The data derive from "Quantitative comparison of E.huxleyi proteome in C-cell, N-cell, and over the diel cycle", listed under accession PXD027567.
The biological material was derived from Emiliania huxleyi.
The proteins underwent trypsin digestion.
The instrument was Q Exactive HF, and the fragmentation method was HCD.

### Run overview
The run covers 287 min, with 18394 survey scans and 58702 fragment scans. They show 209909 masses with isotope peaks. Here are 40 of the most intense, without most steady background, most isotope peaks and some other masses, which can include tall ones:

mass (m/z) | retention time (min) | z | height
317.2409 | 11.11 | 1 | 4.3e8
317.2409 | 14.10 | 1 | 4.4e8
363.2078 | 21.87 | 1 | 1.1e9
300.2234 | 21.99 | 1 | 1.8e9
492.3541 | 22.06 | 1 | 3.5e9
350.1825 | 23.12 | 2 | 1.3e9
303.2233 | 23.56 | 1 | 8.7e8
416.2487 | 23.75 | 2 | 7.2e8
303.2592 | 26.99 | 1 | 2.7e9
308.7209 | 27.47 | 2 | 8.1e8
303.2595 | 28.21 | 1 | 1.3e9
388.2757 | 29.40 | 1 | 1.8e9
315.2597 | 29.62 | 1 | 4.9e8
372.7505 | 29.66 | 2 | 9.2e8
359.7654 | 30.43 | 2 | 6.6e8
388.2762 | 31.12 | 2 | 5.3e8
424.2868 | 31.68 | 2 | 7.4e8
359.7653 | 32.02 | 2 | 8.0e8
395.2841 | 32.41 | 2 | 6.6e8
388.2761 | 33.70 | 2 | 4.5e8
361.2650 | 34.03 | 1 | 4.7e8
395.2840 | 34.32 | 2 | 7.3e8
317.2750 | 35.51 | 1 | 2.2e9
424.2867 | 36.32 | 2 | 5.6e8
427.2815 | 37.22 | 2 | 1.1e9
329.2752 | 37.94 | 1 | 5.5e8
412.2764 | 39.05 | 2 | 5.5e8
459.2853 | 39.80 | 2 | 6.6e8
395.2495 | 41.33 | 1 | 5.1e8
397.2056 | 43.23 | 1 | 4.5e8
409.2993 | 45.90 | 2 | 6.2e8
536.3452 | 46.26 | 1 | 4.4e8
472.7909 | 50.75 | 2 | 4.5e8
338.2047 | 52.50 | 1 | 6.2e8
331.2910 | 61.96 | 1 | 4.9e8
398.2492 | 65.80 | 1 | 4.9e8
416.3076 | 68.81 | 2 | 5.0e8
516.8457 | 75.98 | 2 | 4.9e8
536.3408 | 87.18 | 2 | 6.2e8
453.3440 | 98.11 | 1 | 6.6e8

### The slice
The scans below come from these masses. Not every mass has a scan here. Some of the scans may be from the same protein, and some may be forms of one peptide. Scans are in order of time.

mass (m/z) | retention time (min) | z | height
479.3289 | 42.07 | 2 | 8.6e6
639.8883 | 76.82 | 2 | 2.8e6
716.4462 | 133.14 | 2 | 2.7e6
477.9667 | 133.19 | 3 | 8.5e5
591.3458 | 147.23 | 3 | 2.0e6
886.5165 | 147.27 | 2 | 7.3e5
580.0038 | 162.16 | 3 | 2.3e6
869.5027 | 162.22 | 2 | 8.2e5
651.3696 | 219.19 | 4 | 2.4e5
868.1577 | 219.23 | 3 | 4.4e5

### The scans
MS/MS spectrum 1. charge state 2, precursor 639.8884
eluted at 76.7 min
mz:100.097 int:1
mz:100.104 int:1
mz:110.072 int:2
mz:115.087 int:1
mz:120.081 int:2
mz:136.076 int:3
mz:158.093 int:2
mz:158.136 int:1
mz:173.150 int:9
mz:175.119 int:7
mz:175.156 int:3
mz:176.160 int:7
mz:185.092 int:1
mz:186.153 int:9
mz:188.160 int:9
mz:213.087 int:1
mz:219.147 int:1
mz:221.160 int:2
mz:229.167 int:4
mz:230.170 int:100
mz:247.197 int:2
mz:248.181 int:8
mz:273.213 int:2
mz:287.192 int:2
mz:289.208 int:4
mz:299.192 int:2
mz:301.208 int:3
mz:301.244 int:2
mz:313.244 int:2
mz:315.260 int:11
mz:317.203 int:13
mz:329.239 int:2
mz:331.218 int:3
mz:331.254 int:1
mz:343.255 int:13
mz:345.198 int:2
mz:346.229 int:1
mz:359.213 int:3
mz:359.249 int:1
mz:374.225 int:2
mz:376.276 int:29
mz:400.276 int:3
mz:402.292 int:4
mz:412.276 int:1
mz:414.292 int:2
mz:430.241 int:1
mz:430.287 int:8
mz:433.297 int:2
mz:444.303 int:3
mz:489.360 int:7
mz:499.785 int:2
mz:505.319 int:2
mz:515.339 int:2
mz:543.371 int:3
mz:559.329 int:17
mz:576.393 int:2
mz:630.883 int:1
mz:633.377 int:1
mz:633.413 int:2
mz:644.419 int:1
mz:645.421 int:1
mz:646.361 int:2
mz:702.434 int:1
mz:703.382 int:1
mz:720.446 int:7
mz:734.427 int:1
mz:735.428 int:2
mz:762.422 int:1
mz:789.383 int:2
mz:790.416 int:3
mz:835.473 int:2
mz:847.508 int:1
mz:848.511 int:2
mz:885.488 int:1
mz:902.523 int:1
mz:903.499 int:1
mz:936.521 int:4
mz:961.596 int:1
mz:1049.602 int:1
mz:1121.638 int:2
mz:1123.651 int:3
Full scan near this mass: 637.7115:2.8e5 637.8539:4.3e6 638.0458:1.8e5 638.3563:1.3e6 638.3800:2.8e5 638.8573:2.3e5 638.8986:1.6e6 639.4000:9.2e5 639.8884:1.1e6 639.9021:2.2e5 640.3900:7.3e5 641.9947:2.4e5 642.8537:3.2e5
Peak labels:
230.17	intact tag
315.26	a1
343.26	b1
359.25	y1-17
376.28	y1
444.30	b2
489.36	y2
559.33	b3
576.39	y3
630.88	precursor-18^2
633.41	y4
646.36	b4
702.43	y5-18
703.38	b5
720.45	y5
762.42	a6
790.42	b6
835.47	y6
885.49	b7-18
903.50	b7
936.52	y7
Peptide matches:
* (tmt)-LTDSGSIK(tmt) (95%)

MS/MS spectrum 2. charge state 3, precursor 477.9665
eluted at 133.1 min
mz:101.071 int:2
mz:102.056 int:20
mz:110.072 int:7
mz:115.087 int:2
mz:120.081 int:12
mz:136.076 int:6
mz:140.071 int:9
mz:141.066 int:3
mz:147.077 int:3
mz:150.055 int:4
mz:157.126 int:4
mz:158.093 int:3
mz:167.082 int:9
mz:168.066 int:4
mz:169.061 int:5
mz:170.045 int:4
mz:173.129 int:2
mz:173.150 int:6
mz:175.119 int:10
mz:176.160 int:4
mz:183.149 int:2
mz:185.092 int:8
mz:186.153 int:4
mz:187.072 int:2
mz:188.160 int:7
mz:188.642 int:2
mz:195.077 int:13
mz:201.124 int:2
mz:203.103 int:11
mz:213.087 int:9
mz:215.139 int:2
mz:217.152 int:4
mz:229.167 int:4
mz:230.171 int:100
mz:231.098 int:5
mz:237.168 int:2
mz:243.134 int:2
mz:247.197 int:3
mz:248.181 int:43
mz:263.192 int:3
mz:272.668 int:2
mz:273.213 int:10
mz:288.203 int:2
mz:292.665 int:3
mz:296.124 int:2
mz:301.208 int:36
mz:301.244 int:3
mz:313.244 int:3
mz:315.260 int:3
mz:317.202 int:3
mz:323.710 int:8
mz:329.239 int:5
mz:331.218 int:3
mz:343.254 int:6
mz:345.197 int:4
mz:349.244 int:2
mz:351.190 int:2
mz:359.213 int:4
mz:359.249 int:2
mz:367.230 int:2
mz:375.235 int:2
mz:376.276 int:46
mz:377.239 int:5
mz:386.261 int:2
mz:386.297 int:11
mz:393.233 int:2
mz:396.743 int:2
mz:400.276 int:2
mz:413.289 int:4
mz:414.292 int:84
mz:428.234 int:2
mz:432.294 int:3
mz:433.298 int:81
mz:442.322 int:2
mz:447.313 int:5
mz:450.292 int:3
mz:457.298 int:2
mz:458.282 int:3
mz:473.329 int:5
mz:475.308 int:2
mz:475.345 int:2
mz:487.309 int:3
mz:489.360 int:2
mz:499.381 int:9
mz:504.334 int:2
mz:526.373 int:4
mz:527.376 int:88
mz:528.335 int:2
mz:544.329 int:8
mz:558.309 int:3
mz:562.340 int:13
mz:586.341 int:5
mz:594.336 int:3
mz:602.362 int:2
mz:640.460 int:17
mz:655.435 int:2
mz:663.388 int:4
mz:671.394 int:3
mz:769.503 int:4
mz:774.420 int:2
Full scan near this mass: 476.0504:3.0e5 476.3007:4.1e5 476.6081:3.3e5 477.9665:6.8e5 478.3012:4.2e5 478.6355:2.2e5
Peak labels:
102.06	imm E
169.06	internal-EG-18
187.07	internal-EG
188.64	y1^2
203.10	internal-ET-28
213.09	internal-ET-18
215.14	internal-IE-28
217.15	y2^2
230.17	intact tag
231.10	internal-ET
243.13	internal-IE
272.67	y3-18^2
273.21	a1
301.21	b1
359.25	y1-17
376.28	y1
386.30	a2
414.29	b2
433.30	y2
499.38	a3
527.38	b3
544.33	y3-18
562.34	y3
640.46	b4
663.39	y4
769.50	b5
774.42	y5-18
Peptide matches:
* (tmt)-ALLIETEGK(tmt) (99%)

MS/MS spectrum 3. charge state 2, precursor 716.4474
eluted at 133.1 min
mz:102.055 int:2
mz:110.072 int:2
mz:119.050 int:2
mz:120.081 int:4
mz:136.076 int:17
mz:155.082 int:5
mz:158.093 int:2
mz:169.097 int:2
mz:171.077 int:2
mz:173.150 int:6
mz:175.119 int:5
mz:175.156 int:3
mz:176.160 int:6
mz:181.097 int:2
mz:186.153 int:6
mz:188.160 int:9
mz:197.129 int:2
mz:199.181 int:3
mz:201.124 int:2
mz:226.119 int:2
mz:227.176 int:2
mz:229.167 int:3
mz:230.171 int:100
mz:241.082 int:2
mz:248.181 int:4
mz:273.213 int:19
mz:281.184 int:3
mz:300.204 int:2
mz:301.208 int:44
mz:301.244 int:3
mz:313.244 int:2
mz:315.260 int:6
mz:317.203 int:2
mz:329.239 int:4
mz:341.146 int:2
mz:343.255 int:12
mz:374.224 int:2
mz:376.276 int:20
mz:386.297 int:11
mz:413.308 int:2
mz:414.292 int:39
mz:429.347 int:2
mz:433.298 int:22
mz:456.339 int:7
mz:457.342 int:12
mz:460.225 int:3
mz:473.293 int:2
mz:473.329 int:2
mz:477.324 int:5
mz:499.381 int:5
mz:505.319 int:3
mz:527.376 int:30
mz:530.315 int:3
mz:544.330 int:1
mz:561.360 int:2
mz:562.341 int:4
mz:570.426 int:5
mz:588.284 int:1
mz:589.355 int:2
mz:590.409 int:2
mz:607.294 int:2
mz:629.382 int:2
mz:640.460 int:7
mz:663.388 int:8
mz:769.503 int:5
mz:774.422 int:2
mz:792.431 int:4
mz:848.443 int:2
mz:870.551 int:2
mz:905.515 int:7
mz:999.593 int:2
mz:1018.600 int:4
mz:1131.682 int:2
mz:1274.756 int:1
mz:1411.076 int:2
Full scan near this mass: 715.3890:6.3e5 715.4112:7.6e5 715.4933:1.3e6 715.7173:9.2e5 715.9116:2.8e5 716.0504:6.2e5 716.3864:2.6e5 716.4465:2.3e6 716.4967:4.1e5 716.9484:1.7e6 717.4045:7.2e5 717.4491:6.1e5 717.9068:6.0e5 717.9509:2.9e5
Same neutral mass as scan 2, at another charge and at about the same time. The peaks in common include that scan's b2, b3, b4, b5, y1, y2, y3 and y4.
Peak labels:
102.06	imm E
199.18	internal-LL-28
227.18	internal-LL
230.17	intact tag
273.21	a1
301.21	b1
376.28	y1
386.30	a2
414.29	b2
433.30	y2
499.38	a3
527.38	b3
544.33	y3-18
562.34	y3
640.46	b4
663.39	y4
769.50	b5
774.42	y5-18
792.43	y5
870.55	b6
905.52	y6
999.59	b7
1018.60	y7
1131.68	y8
Peptide matches:
* (tmt)-ALLIETEGK(tmt) (99%)

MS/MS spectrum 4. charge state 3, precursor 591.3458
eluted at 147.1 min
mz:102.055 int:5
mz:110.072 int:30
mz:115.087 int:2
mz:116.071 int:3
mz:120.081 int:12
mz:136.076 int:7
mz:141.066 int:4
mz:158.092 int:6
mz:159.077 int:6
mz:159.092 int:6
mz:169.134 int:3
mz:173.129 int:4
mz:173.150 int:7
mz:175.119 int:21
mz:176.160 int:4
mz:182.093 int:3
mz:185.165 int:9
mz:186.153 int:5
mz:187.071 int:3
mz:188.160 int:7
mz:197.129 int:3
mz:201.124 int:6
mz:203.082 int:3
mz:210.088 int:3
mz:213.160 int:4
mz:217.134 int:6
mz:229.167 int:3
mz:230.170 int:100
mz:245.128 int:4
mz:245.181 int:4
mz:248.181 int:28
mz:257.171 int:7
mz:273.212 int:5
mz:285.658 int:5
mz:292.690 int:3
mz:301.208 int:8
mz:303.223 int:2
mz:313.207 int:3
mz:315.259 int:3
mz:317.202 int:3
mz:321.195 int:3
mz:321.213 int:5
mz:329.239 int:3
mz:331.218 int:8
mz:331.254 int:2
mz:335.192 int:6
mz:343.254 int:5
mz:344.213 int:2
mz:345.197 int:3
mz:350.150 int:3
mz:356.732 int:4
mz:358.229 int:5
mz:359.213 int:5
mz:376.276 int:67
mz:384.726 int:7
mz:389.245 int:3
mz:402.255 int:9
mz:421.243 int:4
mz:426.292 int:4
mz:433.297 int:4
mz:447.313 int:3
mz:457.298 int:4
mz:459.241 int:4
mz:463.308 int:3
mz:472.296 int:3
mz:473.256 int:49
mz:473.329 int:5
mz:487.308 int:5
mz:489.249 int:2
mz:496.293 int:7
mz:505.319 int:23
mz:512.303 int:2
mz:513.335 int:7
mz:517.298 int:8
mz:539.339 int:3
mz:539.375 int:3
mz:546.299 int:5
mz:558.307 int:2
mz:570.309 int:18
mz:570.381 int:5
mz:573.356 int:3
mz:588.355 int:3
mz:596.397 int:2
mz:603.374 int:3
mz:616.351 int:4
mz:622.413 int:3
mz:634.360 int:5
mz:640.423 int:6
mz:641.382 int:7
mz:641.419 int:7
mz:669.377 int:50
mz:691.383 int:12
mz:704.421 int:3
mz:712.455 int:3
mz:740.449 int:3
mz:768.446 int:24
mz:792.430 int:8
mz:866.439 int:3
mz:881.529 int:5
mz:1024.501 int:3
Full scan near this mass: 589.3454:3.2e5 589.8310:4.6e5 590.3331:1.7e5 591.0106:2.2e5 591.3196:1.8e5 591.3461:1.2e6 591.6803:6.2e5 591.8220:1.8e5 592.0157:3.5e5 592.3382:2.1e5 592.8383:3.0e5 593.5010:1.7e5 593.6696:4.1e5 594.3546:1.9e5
Peak labels:
102.06	imm E
230.17	intact tag
273.21	a1
301.21	b1
358.23	b2
376.28	y1
473.26	b3
487.31	y2-18
505.32	y2
570.31	b4
616.35	y3-18
634.36	y3
641.38	y10-18^2
669.38	b5
691.38	y4
740.45	a6
768.45	b6
792.43	y5
881.53	b7
Peptide matches:
* (tmt)-AGDPVVLVTGEEK(tmt) (99%)

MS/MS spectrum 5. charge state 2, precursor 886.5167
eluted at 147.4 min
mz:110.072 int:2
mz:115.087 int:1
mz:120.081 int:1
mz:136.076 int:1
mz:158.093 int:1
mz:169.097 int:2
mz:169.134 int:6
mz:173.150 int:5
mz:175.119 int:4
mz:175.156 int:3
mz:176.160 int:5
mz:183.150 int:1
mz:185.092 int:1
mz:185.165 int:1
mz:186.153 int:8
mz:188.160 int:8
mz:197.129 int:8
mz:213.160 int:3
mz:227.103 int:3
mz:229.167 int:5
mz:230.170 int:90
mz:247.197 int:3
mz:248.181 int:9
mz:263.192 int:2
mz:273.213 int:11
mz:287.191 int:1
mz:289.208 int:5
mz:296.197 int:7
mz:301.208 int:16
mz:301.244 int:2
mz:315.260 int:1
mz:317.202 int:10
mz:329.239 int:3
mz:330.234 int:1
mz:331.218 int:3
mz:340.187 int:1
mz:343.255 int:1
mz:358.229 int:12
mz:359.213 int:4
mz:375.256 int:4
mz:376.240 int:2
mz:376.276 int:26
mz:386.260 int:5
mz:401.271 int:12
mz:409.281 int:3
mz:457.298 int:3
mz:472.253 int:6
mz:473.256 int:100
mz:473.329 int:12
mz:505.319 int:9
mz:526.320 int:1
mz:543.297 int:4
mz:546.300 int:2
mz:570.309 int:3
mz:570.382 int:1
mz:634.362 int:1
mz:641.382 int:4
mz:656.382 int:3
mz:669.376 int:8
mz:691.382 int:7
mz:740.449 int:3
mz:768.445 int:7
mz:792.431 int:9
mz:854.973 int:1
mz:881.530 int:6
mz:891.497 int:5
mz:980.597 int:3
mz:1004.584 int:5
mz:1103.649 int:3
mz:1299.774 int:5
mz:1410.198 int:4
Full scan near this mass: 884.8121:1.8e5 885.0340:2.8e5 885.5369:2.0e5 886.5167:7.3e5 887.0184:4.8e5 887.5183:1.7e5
The same neutral mass as scan 4, at another charge and at about the same time. Recurring here: scan 4's b5, b6, b7, y1, y2, y3, y4 and y5.
Peak labels:
169.13	internal-PV-28
185.17	internal-VL-28
197.13	internal-PV
213.16	internal-VL
230.17	intact tag
273.21	a1
296.20	internal-PVV
301.21	b1
330.23	a2
358.23	b2
376.28	y1
409.28	internal-PVVL
473.26	b3
505.32	y2
570.31	b4
634.36	y3
641.38	y10-18^2
669.38	b5
691.38	y4
740.45	a6
768.45	b6
792.43	y5
881.53	b7
891.50	y6
980.60	b8
1004.58	y7
1103.65	y8
1299.77	y10
Peptide matches:
* (tmt)-AGDPVVLVTGEEK(tmt) (99%)

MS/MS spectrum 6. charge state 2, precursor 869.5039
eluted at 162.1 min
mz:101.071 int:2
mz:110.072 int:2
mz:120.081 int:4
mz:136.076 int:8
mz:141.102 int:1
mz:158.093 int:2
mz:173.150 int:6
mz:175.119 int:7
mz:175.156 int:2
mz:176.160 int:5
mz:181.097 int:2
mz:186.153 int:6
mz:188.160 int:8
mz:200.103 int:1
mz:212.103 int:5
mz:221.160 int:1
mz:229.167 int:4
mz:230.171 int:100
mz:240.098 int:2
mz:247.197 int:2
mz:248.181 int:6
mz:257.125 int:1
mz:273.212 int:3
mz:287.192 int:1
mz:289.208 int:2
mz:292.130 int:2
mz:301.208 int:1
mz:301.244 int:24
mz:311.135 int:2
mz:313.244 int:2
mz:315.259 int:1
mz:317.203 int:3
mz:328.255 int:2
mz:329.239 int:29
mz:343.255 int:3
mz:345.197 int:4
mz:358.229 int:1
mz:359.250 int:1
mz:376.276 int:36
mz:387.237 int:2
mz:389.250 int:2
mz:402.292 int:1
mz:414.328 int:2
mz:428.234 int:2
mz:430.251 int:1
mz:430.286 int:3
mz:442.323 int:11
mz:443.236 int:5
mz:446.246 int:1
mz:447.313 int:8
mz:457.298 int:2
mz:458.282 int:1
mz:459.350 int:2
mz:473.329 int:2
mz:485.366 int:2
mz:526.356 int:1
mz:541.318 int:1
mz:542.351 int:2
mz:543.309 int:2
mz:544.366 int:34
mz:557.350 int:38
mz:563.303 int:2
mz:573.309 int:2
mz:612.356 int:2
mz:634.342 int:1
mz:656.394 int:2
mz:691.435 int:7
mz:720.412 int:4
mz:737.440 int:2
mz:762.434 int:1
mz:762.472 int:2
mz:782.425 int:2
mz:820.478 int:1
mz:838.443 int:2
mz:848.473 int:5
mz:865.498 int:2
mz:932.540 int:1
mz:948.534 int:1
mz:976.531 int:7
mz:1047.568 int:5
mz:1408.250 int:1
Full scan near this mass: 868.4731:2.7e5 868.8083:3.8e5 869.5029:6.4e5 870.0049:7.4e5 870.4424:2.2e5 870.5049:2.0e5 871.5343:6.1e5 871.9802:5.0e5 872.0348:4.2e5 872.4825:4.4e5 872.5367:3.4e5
Peak labels:
101.07	imm Q
120.08	imm F
136.08	imm Y
200.10	internal-QA
230.17	intact tag
257.13	internal-QQ
292.13	internal-YQ
301.24	a1
329.24	b1
359.25	y1-17
376.28	y1
414.33	a2
430.29	y2-17
442.32	b2
447.31	y2
526.36	y3-18
544.37	y3
557.35	b3
691.44	y4
720.41	b4
762.47	y5
820.48	a5
848.47	b5
948.53	a6
976.53	b6
1047.57	b7
Peptide matches:
* (tmt)-VLDYQQAFPAK(tmt) (99%)

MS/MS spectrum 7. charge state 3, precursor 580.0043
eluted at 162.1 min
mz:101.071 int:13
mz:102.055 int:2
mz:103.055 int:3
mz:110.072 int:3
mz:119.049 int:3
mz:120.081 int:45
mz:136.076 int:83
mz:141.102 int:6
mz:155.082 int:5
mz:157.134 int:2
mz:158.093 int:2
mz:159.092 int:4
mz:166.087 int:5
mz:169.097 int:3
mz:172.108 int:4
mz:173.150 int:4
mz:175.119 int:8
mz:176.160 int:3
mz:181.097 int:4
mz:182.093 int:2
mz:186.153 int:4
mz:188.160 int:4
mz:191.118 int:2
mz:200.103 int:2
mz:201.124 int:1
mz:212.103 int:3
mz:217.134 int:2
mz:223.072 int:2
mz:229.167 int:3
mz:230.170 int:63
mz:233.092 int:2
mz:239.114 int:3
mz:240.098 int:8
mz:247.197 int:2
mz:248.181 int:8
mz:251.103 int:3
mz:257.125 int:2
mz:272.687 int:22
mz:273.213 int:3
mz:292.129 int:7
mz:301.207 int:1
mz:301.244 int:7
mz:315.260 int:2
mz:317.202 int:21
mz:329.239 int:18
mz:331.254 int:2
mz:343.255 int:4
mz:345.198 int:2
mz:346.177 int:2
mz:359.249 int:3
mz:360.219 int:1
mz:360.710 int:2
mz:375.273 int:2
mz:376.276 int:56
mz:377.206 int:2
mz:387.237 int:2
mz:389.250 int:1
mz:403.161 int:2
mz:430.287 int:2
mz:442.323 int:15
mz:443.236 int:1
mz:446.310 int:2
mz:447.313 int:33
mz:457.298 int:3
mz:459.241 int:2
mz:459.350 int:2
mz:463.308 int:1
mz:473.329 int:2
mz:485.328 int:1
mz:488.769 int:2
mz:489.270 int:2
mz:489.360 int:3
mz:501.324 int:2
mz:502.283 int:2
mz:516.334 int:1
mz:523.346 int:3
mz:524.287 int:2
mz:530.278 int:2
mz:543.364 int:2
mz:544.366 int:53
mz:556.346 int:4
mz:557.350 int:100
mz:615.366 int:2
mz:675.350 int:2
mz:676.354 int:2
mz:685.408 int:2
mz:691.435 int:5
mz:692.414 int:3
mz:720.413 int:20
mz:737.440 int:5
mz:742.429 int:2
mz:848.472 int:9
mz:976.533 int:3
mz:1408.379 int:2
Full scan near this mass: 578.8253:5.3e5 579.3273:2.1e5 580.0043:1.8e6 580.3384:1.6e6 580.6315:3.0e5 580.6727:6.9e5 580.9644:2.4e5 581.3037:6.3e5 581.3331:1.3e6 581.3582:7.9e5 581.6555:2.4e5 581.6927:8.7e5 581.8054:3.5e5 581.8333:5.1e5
Same neutral mass as scan 6, at another charge and at about the same time. Shared peaks include that scan's b3, b4, b5, b6, y1, y2, y3 and y4.
Peak labels:
101.07	imm Q
120.08	imm F
136.08	imm Y
141.10	internal-PA-28
169.10	internal-PA
172.11	internal-QA-28
200.10	internal-QA
230.17	intact tag
257.13	internal-QQ
272.69	y3^2
292.13	internal-YQ
301.24	a1
329.24	b1
359.25	y1-17
376.28	y1
430.29	y2-17
442.32	b2
447.31	y2
544.37	y3
557.35	b3
691.44	y4
692.41	a4
720.41	b4
848.47	b5
976.53	b6
Peptide matches:
* (tmt)-VLDYQQAFPAK(tmt) (99%)

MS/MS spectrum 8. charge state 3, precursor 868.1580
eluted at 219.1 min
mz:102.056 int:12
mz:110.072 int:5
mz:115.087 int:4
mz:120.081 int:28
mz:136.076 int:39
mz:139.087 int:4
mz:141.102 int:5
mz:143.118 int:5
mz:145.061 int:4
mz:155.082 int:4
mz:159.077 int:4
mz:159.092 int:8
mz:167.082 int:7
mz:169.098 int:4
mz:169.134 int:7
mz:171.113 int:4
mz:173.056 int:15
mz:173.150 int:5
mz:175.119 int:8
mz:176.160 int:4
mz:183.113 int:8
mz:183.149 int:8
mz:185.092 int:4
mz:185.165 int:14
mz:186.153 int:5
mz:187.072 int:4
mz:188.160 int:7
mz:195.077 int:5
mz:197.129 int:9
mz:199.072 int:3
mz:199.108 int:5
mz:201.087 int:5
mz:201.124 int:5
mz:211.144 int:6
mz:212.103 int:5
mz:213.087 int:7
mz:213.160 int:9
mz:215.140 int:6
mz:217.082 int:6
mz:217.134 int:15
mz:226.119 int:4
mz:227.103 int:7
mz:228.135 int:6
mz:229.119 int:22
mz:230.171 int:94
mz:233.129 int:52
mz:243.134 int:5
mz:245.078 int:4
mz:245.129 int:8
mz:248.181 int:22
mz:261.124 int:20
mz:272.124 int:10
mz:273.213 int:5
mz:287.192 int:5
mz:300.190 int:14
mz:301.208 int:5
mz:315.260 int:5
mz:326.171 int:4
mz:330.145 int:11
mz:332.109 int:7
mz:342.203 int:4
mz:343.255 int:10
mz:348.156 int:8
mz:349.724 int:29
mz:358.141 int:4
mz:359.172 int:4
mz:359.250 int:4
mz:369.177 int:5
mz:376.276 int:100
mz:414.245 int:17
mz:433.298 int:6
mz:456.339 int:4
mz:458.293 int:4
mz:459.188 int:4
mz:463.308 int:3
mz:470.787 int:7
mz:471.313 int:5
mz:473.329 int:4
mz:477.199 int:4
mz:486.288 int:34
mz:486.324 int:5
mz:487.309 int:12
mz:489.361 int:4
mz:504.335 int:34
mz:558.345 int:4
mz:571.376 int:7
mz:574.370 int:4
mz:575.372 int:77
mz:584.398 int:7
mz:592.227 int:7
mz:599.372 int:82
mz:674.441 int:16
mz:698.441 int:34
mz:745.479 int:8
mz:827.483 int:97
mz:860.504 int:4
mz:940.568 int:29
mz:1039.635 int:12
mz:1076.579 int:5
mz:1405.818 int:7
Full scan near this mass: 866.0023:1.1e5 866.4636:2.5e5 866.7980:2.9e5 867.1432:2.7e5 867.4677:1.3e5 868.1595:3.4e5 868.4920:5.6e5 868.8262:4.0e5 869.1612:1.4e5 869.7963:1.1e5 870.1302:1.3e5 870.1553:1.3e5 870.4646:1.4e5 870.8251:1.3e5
Peak labels:
102.06	imm E
136.08	imm Y
143.12	internal-AV-28
159.08	internal-DA-28
171.11	internal-AV
185.17	internal-LV-28
187.07	internal-DA
199.07	internal-SE-18
201.12	internal-VE-28
212.10	internal-NP
213.16	internal-LV
215.14	internal-EI-28
217.08	internal-SE
228.14	internal-LN
229.12	internal-VE
230.17	intact tag
233.13	internal-PY-28
243.13	internal-EI
245.08	internal-ED
261.12	internal-PY
287.19	b1
330.15	internal-PYS-18
332.11	internal-SED
342.20	internal-LVE
348.16	internal-PYS
359.25	y1-17
376.28	y1
458.29	a3
477.20	internal-PYSE
486.29	b3
486.32	y2-18
487.31	y2-17
504.34	y2
558.35	y3-17
571.38	a4
575.37	y3
592.23	internal-PYSED
599.37	b4
674.44	y4
698.44	b5
745.48	y5
827.48	b6
860.50	y6
940.57	b7
1039.64	b8
1076.58	y8
Peptide matches:
* (tmt)-GQALVEIVLNPYSEDAVAQK(tmt) (99%)

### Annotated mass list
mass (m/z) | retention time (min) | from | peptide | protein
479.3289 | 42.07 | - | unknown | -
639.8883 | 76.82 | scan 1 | (tmt)-LTDSGSIK(tmt) | Uncharacterized protein (R1EI59)
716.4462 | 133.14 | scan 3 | (tmt)-ALLIETEGK(tmt) | Uncharacterized protein (R1EI59)
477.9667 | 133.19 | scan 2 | (tmt)-ALLIETEGK(tmt) | Uncharacterized protein (R1EI59)
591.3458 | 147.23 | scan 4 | (tmt)-AGDPVVLVTGEEK(tmt) | Uncharacterized protein (R1EI59)
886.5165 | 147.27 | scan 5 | (tmt)-AGDPVVLVTGEEK(tmt) | Uncharacterized protein (R1EI59)
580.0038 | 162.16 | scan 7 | (tmt)-VLDYQQAFPAK(tmt) | Uncharacterized protein (R1EI59)
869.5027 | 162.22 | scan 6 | (tmt)-VLDYQQAFPAK(tmt) | Uncharacterized protein (R1EI59)
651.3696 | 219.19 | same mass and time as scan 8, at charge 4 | (tmt)-GQALVEIVLNPYSEDAVAQK(tmt) | Uncharacterized protein (R1EI59)
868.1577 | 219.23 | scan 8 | (tmt)-GQALVEIVLNPYSEDAVAQK(tmt) | Uncharacterized protein (R1EI59)

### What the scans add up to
- Scans 1, 2, 3, 4, 5, 6, 7 and 8: 5 peptides of Uncharacterized protein (EMIHUDRAFT_205373, R1EI59). These scans cover residues 258-277, 511-534, 538-546 and 552-559 of its 573 residues.